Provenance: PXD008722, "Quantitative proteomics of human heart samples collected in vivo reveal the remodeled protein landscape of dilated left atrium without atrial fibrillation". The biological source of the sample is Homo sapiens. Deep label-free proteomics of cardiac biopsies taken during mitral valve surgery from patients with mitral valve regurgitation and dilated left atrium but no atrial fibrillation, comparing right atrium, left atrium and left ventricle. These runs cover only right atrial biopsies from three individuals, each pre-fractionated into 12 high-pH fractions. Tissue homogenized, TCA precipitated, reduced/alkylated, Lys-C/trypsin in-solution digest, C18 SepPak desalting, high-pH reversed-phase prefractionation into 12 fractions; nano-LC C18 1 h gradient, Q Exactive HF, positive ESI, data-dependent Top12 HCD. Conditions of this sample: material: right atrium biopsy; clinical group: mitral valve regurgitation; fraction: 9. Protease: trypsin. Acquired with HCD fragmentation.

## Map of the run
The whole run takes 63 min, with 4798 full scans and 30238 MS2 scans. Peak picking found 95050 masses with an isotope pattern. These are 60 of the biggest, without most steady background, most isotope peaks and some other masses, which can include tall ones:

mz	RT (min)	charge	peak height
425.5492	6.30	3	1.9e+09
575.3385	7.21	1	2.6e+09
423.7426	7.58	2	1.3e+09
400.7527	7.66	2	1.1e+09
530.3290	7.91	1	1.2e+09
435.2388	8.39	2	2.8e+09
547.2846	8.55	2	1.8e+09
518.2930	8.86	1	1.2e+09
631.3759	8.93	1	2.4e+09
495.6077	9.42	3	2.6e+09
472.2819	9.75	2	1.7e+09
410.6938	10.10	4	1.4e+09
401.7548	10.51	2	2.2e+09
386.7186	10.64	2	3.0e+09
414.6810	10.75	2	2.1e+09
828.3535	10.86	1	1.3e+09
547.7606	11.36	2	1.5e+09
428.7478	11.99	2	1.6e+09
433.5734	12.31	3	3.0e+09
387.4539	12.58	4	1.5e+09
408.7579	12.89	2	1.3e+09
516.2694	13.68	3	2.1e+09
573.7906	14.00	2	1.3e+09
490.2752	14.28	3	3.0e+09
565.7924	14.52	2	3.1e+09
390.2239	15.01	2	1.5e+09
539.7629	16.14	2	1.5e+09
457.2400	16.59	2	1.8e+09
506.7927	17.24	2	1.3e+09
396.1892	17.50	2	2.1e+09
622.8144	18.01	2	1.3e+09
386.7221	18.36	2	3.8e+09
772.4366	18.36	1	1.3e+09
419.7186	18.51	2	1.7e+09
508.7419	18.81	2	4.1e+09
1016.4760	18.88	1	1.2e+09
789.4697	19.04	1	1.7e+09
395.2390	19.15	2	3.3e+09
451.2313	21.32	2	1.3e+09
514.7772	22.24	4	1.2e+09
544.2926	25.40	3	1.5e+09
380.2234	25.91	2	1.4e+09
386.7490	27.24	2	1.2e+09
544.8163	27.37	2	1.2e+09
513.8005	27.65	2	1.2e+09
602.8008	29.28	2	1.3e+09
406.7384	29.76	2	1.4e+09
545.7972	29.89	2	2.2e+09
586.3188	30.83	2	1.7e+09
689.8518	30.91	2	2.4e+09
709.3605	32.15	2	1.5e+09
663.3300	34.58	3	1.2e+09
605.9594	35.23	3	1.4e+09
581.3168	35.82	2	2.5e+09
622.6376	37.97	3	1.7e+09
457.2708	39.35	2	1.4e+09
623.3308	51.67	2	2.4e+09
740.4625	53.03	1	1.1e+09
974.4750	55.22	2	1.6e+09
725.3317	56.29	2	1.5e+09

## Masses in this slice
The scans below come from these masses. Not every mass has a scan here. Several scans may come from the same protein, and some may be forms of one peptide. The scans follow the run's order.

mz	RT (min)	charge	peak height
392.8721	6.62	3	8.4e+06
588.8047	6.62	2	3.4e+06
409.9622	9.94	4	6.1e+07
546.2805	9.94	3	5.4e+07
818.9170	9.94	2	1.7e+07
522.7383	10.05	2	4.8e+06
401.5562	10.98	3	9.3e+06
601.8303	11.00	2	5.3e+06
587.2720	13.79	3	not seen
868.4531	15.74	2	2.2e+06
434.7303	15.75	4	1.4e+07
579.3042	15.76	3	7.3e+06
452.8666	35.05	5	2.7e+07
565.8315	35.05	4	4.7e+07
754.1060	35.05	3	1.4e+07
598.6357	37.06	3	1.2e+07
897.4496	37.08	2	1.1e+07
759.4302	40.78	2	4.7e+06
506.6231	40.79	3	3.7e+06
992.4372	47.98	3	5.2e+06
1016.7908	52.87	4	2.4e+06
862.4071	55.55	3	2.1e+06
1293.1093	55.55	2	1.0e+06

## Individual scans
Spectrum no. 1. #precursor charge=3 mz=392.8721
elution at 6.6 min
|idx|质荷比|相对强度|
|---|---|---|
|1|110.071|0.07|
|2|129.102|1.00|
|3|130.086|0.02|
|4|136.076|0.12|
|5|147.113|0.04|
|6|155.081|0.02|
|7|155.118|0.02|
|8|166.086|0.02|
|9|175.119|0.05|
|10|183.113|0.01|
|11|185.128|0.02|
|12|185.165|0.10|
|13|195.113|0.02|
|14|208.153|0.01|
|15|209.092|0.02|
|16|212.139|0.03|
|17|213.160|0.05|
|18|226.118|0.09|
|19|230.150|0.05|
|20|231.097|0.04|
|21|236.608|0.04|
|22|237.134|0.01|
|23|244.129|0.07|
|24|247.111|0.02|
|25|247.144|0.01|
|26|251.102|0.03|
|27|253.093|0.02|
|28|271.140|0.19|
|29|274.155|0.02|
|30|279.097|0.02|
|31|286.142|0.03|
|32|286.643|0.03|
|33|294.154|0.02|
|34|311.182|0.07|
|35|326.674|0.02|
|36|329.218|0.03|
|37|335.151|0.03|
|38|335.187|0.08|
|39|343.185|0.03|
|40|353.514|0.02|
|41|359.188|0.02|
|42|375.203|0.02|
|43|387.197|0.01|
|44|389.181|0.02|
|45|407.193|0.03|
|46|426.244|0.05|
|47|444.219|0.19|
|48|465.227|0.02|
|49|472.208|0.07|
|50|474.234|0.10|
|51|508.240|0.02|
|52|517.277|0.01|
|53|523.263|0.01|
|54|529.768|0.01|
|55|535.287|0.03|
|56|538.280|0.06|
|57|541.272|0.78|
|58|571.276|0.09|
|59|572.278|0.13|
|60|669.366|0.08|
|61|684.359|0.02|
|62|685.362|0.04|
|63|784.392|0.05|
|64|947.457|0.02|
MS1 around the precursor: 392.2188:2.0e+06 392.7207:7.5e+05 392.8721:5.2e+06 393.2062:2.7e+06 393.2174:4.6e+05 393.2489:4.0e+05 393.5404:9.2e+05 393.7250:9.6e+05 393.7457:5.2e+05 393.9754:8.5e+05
Peptide matches: {"TKYDKPGRPD": "99%"}
Protein: Titin (TTN, Q8WZ42)
Ions assigned:
541.272	y5
444.219	y4
271.140	y5++
136.076	imm(Y)
474.234	y8++
669.366	y6
335.187	y6++
311.182	PGR internal
244.129	DK internal
538.280	y9++
230.150	b2
784.392	y7
231.097	y2
212.139	b2-H2O
251.102	YD-CO internal
535.287	KYDK internal
407.193	KYD internal
947.457	y8
279.097	YD internal
465.227	y8-H2O++
375.203	b3-H2O
508.240	b4
359.188	y9+++
155.081	PG internal
326.674	y6-NH3++
523.263	y5-H2O
387.197	y3
529.768	y9-NH3++

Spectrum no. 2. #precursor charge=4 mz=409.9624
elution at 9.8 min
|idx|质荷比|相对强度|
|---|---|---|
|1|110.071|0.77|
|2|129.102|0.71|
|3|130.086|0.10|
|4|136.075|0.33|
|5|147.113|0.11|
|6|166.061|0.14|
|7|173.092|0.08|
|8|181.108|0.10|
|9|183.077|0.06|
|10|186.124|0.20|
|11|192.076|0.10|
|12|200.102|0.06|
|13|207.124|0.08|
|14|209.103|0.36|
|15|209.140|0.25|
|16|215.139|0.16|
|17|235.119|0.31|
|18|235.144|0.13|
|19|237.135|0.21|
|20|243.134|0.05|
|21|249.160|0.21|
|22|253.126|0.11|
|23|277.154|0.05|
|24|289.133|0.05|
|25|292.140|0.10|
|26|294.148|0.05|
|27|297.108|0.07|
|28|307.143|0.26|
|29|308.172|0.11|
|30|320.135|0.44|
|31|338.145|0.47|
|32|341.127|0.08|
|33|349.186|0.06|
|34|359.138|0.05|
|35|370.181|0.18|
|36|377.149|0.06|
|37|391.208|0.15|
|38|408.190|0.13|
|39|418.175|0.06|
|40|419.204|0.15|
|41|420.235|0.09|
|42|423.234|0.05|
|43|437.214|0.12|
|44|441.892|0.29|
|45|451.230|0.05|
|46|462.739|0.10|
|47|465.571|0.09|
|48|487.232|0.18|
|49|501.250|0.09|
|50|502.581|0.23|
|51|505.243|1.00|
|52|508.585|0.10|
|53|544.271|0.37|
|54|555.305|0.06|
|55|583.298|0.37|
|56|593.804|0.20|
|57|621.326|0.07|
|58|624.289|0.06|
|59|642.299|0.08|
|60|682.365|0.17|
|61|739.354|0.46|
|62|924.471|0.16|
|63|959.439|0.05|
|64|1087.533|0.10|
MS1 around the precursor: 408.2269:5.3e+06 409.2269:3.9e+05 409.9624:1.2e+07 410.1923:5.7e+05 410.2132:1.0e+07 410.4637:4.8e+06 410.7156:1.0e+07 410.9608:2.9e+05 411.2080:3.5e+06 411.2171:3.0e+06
Peptide matches: {"IEAHVYGKPHPTC[Carbamidomethyl]K": "99%"}
Protein: Titin (TTN, Q8WZ42)
Ions assigned:
505.243	y4
110.071	imm(H)
129.102	y1-H2O
338.145	EAH internal
739.354	y6
320.135	EAH-H2O internal
544.271	y9++
209.103	AH internal
136.075	imm(Y)
235.119	PH internal
441.892	y11+++
307.143	y2
209.140	HV-CO internal
237.135	HV internal
186.124	GK internal
593.804	y10++
370.181	y6++
487.232	y4-H2O
215.139	a2
924.471	y8
408.190	y3
437.214	EAHV internal
308.172	AHV internal
147.113	y1
253.126	y4++
508.585	y13+++
462.739	y8++
130.086	y1-NH3
181.108	AH-CO internal
1087.533	y9
420.235	GKPH internal
465.571	y12+++
642.299	y5
207.124	PH-CO internal
341.127	PTC[Carbamidomethyl]-H2O internal
349.186	YGK internal
624.289	y5-H2O
243.134	b2
359.138	PTC[Carbamidomethyl] internal
423.234	a4
451.230	b4
289.133	y2-H2O

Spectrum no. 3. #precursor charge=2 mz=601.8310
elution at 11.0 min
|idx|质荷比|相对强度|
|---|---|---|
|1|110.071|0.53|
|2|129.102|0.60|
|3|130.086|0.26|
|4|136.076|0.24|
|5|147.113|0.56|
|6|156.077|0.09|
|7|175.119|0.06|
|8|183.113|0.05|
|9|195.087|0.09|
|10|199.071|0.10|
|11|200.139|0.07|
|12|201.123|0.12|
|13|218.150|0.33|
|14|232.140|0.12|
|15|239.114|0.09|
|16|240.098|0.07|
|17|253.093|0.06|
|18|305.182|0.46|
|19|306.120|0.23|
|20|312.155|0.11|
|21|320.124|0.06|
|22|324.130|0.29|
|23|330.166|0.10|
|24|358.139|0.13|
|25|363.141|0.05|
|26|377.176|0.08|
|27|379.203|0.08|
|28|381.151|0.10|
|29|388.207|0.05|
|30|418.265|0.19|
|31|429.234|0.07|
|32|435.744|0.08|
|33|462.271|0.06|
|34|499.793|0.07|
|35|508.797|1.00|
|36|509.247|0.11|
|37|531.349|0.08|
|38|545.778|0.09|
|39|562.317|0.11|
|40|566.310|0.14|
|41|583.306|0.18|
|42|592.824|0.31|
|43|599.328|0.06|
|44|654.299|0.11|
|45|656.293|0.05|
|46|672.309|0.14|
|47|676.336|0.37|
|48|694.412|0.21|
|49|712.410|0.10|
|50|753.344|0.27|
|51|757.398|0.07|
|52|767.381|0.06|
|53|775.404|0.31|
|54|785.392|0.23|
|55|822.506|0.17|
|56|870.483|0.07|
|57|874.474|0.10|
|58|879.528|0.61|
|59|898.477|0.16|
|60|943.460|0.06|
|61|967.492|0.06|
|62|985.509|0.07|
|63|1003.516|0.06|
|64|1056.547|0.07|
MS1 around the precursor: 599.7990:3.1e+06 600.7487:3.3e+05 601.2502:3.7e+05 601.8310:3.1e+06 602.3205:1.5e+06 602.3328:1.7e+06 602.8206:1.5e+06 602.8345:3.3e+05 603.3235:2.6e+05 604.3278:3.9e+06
Peptide matches: {"ADHGKYIISAK": "99%"}
Protein: Titin (TTN, Q8WZ42)
Ions assigned:
508.797	y9++
879.528	y8
129.102	y1-H2O
147.113	y1
110.071	imm(H)
305.182	y3
218.150	y2
592.824	prec-H2O++
324.130	b3
130.086	y1-NH3
136.076	imm(Y)
785.392	b7
306.120	b3-H2O
694.412	y6
418.265	y4
822.506	y7
898.477	b8
672.309	b6
566.310	y10++
201.123	y2-NH3
654.299	b6-H2O
509.247	b5
381.151	b4
195.087	HG internal
531.349	y5
870.483	a8
985.509	b9
757.398	a7
200.139	y2-H2O
1056.547	b10
499.793	y9-H2O++
967.492	b9-H2O
462.271	GKYI internal
767.381	b7-H2O
253.093	DH internal
363.141	b4-H2O

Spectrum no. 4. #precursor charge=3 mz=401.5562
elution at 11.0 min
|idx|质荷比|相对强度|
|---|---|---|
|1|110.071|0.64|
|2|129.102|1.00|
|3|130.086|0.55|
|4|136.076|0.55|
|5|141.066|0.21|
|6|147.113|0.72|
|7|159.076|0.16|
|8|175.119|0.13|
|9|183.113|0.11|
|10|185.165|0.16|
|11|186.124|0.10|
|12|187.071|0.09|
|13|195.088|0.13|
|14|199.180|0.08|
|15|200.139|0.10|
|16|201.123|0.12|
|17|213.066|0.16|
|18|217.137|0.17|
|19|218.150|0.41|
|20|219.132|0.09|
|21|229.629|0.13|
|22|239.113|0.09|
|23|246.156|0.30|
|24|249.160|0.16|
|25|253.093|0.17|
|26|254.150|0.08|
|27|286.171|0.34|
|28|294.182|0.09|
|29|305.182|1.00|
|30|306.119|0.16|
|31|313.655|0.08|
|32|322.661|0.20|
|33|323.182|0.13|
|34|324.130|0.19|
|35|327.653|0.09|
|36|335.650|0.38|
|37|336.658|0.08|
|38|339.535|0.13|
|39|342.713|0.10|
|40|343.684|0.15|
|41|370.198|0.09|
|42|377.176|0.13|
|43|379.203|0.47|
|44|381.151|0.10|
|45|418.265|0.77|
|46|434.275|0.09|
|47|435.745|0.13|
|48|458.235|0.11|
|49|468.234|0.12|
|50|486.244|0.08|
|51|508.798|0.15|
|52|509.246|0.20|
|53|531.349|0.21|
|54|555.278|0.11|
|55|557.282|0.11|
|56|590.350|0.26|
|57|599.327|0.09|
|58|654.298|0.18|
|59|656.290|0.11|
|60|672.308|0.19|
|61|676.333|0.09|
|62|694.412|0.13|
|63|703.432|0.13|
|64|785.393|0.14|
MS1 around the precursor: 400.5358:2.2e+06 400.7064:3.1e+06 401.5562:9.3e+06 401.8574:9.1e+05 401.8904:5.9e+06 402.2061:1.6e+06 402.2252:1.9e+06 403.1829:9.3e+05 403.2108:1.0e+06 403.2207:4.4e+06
Same neutral mass as scan 3, at another charge and at about the same time. Shared peaks include that scan's b7, y1, y2, y3, y4, y5, y6 and y9++.
Peptide matches: {"ADHGKYIISAK": "99%"}
Protein: Titin (TTN, Q8WZ42)
Ions assigned:
129.102	y1-H2O
305.182	y3
418.265	y4
147.113	y1
110.071	imm(H)
130.086	y1-NH3
136.076	imm(Y)
218.150	y2
531.349	y5
509.246	b5
324.130	b3
672.308	b6
654.298	b6-H2O
253.093	DH internal
306.119	b3-H2O
159.076	a2
508.798	y9++
785.393	b7
339.535	y9+++
195.088	HG internal
323.182	HGK internal
694.412	y6
201.123	y2-NH3
200.139	y2-H2O
186.124	GK internal
381.151	b4
187.071	b2
327.653	b6-H2O++
336.658	b6++
486.244	HGKY internal

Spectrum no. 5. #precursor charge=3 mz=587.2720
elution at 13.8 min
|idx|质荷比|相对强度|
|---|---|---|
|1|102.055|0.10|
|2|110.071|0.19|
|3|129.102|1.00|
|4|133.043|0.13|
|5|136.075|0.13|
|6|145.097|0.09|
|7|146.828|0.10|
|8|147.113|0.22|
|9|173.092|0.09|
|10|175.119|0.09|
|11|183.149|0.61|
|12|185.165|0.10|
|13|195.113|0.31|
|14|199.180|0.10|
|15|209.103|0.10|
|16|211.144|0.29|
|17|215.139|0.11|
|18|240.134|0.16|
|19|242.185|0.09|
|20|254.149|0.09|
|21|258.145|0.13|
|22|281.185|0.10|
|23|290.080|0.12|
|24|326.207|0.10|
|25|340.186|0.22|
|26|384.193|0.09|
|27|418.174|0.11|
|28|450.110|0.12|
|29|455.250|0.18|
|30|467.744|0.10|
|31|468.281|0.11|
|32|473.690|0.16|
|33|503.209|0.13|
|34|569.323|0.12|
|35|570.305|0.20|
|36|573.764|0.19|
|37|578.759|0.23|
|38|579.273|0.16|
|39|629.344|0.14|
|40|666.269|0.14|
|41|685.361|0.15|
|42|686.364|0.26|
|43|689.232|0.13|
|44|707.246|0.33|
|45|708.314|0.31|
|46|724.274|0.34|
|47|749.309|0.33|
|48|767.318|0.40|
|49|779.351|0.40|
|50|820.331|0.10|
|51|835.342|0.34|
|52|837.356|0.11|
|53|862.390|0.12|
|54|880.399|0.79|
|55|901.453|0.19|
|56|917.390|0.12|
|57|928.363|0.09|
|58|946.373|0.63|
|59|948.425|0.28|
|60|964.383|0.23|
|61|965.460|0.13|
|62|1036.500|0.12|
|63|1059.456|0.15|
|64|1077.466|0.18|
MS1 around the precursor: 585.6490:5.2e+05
Peptide matches: {"KDSGDYTITAENSSGSK": "99%"}
Protein: Titin (TTN, Q8WZ42)
Ions assigned:
129.102	y1-H2O
880.399	b8
767.318	b7
779.351	y8
749.309	b7-H2O
708.314	y7
147.113	y1
579.273	y6
666.269	b6
503.209	b5
136.075	imm(Y)
862.390	b8-H2O
102.055	imm(E)

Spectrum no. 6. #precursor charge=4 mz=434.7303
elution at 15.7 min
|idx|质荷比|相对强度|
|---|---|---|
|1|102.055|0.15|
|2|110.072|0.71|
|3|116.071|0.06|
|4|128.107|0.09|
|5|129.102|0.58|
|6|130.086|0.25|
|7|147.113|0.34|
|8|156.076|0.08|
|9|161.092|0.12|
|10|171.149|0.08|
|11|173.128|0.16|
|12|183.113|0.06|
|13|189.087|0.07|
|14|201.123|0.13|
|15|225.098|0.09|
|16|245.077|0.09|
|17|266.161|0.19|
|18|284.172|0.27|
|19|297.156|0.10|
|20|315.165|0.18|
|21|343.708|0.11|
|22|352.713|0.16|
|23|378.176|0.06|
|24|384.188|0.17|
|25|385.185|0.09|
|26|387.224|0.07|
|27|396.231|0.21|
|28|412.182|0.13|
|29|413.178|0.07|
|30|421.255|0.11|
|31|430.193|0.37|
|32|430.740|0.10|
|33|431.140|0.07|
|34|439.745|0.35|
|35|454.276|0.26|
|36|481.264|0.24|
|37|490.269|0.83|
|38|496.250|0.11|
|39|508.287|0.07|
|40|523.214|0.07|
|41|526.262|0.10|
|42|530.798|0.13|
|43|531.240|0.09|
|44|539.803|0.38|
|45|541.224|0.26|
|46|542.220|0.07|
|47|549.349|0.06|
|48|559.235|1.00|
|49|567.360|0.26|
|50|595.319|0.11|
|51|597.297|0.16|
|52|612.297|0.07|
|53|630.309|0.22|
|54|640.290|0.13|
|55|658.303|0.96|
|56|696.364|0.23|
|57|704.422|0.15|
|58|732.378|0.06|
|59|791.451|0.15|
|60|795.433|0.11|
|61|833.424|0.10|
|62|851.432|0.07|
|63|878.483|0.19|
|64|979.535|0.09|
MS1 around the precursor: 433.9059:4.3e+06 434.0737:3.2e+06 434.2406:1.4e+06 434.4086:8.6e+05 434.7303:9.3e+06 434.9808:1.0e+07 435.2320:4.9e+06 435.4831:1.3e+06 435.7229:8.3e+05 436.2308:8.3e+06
Peptide matches: {"KGEDEVVTSSHLAVHK": "99%"}
Protein: Titin (TTN, Q8WZ42)
Ions assigned:
559.235	b5
658.303	b6
490.269	y9++
110.072	imm(H)
129.102	y1-H2O
539.803	y10++
430.193	b4
439.745	y8++
147.113	y1
284.172	y2
541.224	b5-H2O
567.360	y5
454.276	y4
130.086	y1-NH3
481.264	y9-H2O++
630.309	a6
396.231	y7++
878.483	y8
266.161	y2-H2O
315.165	b3
352.713	y6++
173.128	VT-CO internal
791.451	y7
704.422	y6
102.055	imm(E)
412.182	b4-H2O
530.798	y10-H2O++
640.290	b6-H2O
201.123	VT internal
161.092	TS-CO internal
421.255	HLAV internal
430.740	y8-H2O++
297.156	b3-H2O
979.535	y9
245.077	ED internal
531.240	a5
225.098	SH internal
387.224	y7-H2O++
431.140	GEDE internal
189.087	TS internal
413.178	TSSH internal
183.113	VT-H2O internal

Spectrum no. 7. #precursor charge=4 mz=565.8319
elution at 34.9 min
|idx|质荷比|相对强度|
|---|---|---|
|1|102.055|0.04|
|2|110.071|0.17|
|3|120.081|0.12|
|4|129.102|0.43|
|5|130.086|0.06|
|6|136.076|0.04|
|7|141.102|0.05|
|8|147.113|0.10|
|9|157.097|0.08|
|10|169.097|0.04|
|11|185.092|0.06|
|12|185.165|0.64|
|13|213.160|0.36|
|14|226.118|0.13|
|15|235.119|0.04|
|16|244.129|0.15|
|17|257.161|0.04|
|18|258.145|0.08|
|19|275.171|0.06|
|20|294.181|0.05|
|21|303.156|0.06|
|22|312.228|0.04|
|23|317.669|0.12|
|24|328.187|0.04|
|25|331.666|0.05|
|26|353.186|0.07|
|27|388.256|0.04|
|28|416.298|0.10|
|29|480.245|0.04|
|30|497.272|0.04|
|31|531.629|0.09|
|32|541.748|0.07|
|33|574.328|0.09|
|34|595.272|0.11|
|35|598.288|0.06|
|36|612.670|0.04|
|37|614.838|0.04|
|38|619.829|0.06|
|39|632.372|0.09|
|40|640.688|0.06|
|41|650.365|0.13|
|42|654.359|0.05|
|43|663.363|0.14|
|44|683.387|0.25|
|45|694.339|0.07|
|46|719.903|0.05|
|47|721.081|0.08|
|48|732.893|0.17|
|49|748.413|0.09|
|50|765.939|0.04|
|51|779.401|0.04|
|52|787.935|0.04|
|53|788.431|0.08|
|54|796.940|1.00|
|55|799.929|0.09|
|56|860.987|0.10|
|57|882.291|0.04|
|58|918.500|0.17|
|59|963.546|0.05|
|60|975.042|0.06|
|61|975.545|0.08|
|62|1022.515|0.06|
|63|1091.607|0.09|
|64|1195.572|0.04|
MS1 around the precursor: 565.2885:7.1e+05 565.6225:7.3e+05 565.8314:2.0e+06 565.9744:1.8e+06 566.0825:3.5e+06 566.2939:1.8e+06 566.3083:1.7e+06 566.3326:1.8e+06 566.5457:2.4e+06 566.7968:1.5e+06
Peptide matches: {"VLVLDKPGPPRDLEVSEIRK": "99%"}
Protein: Titin (TTN, Q8WZ42)
Ions assigned:
796.940	y14++
185.165	a2
129.102	y1-H2O
213.160	b2
683.387	y18+++
918.500	y16++
244.129	DK internal
650.365	y17+++
860.987	y15++
147.113	y1
416.298	y3
574.328	y15+++
748.413	y13++
632.372	y5
531.629	y14+++
788.431	y14-NH3++
721.081	y19+++
975.545	y17++ isotope
130.086	y1-NH3
975.042	y17++
719.903	y12++
102.055	imm(E)
312.228	b3
328.187	VLD internal
612.670	y16+++
787.935	y14-H2O++

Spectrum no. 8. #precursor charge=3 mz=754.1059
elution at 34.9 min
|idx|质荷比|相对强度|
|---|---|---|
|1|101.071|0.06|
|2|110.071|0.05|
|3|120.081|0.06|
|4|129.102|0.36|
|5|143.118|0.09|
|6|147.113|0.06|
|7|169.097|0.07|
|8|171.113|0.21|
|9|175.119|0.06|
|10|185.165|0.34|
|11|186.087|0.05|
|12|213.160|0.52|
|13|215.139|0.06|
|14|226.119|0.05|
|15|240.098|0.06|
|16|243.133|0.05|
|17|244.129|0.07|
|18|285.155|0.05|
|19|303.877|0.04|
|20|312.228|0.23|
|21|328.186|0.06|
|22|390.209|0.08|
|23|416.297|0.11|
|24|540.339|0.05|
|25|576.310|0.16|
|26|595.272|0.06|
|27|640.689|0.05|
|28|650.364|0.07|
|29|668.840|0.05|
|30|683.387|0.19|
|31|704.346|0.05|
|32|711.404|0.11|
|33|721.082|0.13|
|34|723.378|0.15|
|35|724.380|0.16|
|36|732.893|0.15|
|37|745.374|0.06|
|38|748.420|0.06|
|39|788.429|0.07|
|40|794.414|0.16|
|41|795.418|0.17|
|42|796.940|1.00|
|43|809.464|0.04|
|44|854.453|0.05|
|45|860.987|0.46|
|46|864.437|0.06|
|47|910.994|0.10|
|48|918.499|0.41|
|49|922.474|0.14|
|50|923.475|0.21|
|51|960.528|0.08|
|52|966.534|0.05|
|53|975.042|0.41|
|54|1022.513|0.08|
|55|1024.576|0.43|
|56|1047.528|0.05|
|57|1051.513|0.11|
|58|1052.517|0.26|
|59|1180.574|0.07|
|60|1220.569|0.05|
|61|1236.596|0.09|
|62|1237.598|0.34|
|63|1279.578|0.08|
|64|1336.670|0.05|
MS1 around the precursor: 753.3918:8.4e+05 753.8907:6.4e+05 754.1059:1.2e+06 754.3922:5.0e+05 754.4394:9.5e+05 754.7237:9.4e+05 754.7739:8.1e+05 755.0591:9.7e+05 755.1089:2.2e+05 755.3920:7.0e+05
Same neutral mass as scan 7, in a different charge state and at about the same time. Shared peaks include that scan's y13++, y14++, y15++, y16++, y17++, y17+++, y18+++ and y19+++.
Peptide matches: {"VLVLDKPGPPRDLEVSEIRK": "90%"}
Protein: Titin (TTN, Q8WZ42)
Ions assigned:
796.940	y14++
213.160	b2
860.987	y15++
1024.576	y18++
975.042	y17++
918.499	y16++
129.102	y1-H2O
185.165	a2
312.228	b3
683.387	y18+++
721.082	y19+++
416.297	y3
650.364	y17+++
244.129	DK internal
788.429	y14-NH3++
215.139	LE-CO internal
328.186	VLD internal
748.420	y13++
147.113	y1
243.133	LE internal
540.339	b5
966.534	y17-NH3++

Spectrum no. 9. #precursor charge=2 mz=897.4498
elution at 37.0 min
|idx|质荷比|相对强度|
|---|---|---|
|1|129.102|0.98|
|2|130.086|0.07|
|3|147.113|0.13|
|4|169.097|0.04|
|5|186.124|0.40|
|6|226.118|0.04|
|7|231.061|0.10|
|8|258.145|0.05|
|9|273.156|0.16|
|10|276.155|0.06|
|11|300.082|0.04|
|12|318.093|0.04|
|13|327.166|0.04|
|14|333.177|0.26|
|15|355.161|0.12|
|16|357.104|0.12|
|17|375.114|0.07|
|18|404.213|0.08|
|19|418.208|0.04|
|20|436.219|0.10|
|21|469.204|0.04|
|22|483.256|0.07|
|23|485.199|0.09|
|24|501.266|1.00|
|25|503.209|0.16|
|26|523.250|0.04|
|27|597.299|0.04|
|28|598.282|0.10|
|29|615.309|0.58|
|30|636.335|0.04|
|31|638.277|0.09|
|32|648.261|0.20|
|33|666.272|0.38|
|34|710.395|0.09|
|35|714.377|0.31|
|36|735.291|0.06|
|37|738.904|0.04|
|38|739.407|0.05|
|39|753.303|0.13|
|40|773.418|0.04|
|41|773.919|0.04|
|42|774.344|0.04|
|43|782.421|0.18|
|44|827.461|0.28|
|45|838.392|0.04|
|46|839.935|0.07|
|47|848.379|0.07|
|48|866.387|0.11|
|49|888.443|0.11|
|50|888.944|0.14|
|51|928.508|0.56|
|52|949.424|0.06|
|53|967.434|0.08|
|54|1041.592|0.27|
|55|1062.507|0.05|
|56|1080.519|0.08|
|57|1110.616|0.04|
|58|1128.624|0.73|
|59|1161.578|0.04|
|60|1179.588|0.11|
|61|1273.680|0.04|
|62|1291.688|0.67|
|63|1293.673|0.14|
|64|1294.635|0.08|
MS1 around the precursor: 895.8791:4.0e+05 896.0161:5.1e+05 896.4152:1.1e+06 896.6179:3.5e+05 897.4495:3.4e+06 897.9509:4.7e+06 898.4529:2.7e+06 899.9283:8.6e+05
Peptide matches: {"DDSGKYSLTLVNPAGEK": "99%"}
Protein: Titin (TTN, Q8WZ42)
Ions assigned:
501.266	y5
129.102	y1-H2O
1128.624	y11
1291.688	y12
615.309	y6
928.508	y9
186.124	GK internal
666.272	b6
714.377	y7
827.461	y8
1041.592	y10
333.177	y3
648.261	b6-H2O
782.421	y15++
503.209	b5
273.156	SGK internal
888.944	prec-H2O++ isotope
147.113	y1
753.303	b7
357.104	b4-H2O
355.161	PAGE internal
866.387	b8
888.443	prec-H2O++
1179.588	b11
231.061	b2
436.219	SGKY internal
598.282	y6-NH3
638.277	a6
485.199	b5-H2O
710.395	y13++
404.213	y4
1080.519	b10
967.434	b9
483.256	y5-H2O
839.935	y16++
375.114	b4
130.086	y1-NH3
848.379	b8-H2O
276.155	y2
949.424	b9-H2O
735.291	b7-H2O
1062.507	b10-H2O
258.145	y2-H2O
739.407	y14++ isotope
318.093	b3
1161.578	b11-H2O
597.299	y6-H2O
300.082	b3-H2O
738.904	y14++
838.392	a8
226.118	PAG internal
1110.616	y11-H2O
773.919	y15-H2O++ isotope
169.097	PA internal
1273.680	y12-H2O
773.418	y15-H2O++

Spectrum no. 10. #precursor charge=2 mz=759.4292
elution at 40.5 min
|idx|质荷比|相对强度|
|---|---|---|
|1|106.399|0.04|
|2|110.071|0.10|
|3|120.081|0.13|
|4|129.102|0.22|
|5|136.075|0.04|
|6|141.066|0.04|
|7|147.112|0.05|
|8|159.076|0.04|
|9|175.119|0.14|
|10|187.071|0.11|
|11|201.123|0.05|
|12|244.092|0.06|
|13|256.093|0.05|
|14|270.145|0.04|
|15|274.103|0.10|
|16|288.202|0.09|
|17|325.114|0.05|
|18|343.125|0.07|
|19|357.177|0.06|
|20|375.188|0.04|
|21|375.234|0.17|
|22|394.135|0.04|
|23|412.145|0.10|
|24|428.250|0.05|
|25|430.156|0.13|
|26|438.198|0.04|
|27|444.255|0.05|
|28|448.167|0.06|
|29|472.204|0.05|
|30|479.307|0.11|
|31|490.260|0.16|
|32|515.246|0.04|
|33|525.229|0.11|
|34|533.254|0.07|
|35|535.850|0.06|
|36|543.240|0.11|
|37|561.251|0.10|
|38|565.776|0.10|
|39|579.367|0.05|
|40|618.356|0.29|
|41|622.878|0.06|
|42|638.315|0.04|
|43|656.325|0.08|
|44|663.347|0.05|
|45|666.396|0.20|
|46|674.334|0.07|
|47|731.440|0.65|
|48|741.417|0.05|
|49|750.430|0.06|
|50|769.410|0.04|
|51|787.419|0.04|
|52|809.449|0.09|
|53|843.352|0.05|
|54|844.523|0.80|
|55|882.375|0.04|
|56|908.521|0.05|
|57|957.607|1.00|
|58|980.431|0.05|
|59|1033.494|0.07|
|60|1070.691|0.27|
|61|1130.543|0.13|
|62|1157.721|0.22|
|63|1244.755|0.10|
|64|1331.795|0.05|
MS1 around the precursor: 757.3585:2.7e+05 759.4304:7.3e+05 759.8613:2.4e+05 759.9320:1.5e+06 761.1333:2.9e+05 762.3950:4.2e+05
Peptide matches: {"ADSSSILIIKDVTR": "99%"}
Protein: Titin (TTN, Q8WZ42)
Ions assigned:
957.607	y8
844.523	y7
731.440	y6
618.356	y5
1070.691	y9
1157.721	y10
666.396	y12++
375.234	y3
490.260	y4
175.119	y1
430.156	b5-H2O
543.240	b6-H2O
187.071	b2
479.307	y8++
1244.755	y11
274.103	b3
561.251	b6
656.325	b7-H2O
674.334	b7
343.125	b4-H2O
533.254	a6
448.167	b5
750.430	prec-H2O++
535.850	y9++
622.878	y11++
579.367	y10++
201.123	SI internal
1331.795	y12
256.093	b3-H2O
159.076	a2
769.410	b8-H2O
375.188	SSSI internal
787.419	b8

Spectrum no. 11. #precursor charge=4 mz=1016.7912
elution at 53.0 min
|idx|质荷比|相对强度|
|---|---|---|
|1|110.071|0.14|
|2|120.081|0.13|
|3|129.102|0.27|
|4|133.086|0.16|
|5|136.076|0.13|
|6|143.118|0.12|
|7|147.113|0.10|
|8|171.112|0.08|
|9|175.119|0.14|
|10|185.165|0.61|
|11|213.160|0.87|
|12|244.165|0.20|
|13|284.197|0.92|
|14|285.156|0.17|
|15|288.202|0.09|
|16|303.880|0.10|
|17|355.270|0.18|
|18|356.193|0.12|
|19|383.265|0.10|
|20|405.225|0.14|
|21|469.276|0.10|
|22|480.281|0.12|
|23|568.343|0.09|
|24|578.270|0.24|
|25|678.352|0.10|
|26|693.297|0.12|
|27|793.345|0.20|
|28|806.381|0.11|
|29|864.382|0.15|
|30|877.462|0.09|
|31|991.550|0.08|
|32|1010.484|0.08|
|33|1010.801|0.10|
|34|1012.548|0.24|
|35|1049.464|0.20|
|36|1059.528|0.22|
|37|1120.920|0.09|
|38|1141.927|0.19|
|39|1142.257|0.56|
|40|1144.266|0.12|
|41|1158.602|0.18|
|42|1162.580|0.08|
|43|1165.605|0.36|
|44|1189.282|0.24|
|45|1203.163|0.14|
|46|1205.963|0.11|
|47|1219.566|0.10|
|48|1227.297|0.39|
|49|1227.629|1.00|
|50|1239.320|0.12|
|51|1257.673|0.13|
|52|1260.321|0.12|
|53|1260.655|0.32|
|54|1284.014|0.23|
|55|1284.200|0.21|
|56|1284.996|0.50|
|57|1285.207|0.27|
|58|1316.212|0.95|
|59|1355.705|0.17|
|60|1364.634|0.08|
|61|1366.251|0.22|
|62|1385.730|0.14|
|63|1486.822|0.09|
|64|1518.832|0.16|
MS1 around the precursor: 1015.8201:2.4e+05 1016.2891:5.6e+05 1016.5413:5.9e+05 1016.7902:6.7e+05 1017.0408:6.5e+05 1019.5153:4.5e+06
Peptide matches: {"VLAVNAAGESDPAHVPEPVLVKDRLEPPELILDANM[Oxidation]AR as its M+2 isotope": "90%"}
Protein: Titin (TTN, Q8WZ42)
Ions assigned:
1227.629	y34+++ isotope
1316.212	y23++
284.197	b3
213.160	b2
185.165	a2
1142.257	y31+++ isotope
1227.297	y34+++
1165.605	y32+++
1260.655	y35+++ isotope
1012.548	y27+++
1189.282	y33+++
578.270	y5
1141.927	y31+++
355.270	a4
285.156	AVN internal
1355.705	y12
175.119	y1
110.071	imm(H)
1203.163	y21++
405.225	PAHV internal
143.118	AV-CO internal
1260.321	y35+++
693.297	y6
480.281	b5-NH3
356.193	AVNA internal
806.381	y7
678.352	y12++
383.265	b4
877.462	y15++
568.343	b6
1010.484	b11-NH3
171.112	AV internal

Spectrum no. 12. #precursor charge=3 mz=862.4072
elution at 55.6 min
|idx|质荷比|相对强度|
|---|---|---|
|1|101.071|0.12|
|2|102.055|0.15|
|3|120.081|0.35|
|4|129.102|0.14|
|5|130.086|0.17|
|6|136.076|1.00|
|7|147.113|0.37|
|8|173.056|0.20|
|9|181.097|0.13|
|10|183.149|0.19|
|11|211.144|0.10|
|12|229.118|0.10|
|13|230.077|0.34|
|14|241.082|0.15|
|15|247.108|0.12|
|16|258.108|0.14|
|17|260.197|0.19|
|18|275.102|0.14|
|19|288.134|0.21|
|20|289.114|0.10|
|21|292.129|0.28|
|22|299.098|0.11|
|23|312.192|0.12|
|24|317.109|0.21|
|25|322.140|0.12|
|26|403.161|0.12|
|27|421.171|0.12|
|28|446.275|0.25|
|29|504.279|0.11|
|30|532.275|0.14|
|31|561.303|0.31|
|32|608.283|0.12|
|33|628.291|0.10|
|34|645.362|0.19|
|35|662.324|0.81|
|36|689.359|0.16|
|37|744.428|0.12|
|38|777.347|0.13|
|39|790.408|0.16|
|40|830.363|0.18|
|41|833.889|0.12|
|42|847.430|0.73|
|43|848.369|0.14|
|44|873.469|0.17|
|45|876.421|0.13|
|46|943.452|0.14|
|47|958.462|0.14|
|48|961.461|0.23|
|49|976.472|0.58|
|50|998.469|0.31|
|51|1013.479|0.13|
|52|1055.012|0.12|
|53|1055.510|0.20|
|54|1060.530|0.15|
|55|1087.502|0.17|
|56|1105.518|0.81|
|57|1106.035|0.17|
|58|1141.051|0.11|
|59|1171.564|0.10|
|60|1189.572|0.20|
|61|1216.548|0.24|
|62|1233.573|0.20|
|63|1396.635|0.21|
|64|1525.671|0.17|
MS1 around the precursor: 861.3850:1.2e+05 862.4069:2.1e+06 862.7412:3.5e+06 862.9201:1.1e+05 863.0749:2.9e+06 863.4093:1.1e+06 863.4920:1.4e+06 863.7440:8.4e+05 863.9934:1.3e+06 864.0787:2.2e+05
Peptide matches: {"DGGSPITGYLVEYQEEGTQDWIK": "99%"}
Protein: Titin (TTN, Q8WZ42)
Ions assigned:
136.076	imm(Y)
1105.518	y9
847.430	y7
976.472	y8
147.113	y1
230.077	b3
561.303	y4
292.129	YQ internal
446.275	y3
1216.548	y10-NH3
961.461	b10
1396.635	y11
317.109	b4
1233.573	y10
173.056	b2
1189.572	b12
183.149	PI-CO internal
260.197	y2
645.362	PITGYL internal
830.363	b9-H2O
1525.671	y12
130.086	y1-NH3
1087.502	y9-H2O
790.408	y6
689.359	y5
102.055	imm(E)
1060.530	b11
943.452	b10-H2O
958.462	y8-H2O
532.275	PITGY internal
258.108	QE internal
129.102	y1-H2O
608.283	y10-H2O++
101.071	imm(Q)
403.161	EYQ-H2O internal
312.192	PIT internal
322.140	TGY internal
421.171	EYQ internal
299.098	b4-H2O
628.291	b7
1171.564	b12-H2O
289.114	a4
211.144	PI internal
229.118	VE internal

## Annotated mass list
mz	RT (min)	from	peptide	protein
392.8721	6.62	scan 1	TKYDKPGRPD	TTN
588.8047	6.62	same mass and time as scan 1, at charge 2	TKYDKPGRPD	TTN
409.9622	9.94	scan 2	IEAHVYGKPHPTC[Carbamidomethyl]K	TTN
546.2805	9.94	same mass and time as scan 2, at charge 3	IEAHVYGKPHPTC[Carbamidomethyl]K	TTN
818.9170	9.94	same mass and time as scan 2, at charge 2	IEAHVYGKPHPTC[Carbamidomethyl]K	TTN
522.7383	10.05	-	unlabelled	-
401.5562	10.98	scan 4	ADHGKYIISAK	TTN
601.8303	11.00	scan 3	ADHGKYIISAK	TTN
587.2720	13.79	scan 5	KDSGDYTITAENSSGSK	TTN
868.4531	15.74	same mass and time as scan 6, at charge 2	KGEDEVVTSSHLAVHK	TTN
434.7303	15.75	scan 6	KGEDEVVTSSHLAVHK	TTN
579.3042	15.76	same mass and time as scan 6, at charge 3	KGEDEVVTSSHLAVHK	TTN
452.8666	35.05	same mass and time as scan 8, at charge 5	VLVLDKPGPPRDLEVSEIRK	TTN
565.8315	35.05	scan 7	VLVLDKPGPPRDLEVSEIRK	TTN
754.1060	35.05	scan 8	VLVLDKPGPPRDLEVSEIRK	TTN
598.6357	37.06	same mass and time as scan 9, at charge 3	DDSGKYSLTLVNPAGEK	TTN
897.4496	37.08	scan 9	DDSGKYSLTLVNPAGEK	TTN
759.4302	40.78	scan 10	ADSSSILIIKDVTR	TTN
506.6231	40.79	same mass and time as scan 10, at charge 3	ADSSSILIIKDVTR	TTN
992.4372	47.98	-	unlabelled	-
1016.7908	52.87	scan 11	VLAVNAAGESDPAHVPEPVLVKDRLEPPELILDANM[Oxidation]AR as its M+2 isotope	TTN
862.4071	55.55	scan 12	DGGSPITGYLVEYQEEGTQDWIK	TTN
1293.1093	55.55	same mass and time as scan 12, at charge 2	DGGSPITGYLVEYQEEGTQDWIK	TTN

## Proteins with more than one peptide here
- Scans 1, 2, 3, 4, 5, 6, 7, 8, 9, 10, 11 and 12: 10 peptides of Titin (TTN, Q8WZ42). These scans cover residues 18116-18153, 18231-18250, 18363-18385, 18901-18911, 19318-19327, 19598-19614, 19845-19858, 19861-19890 and 20288-20304 of its 34350 residues.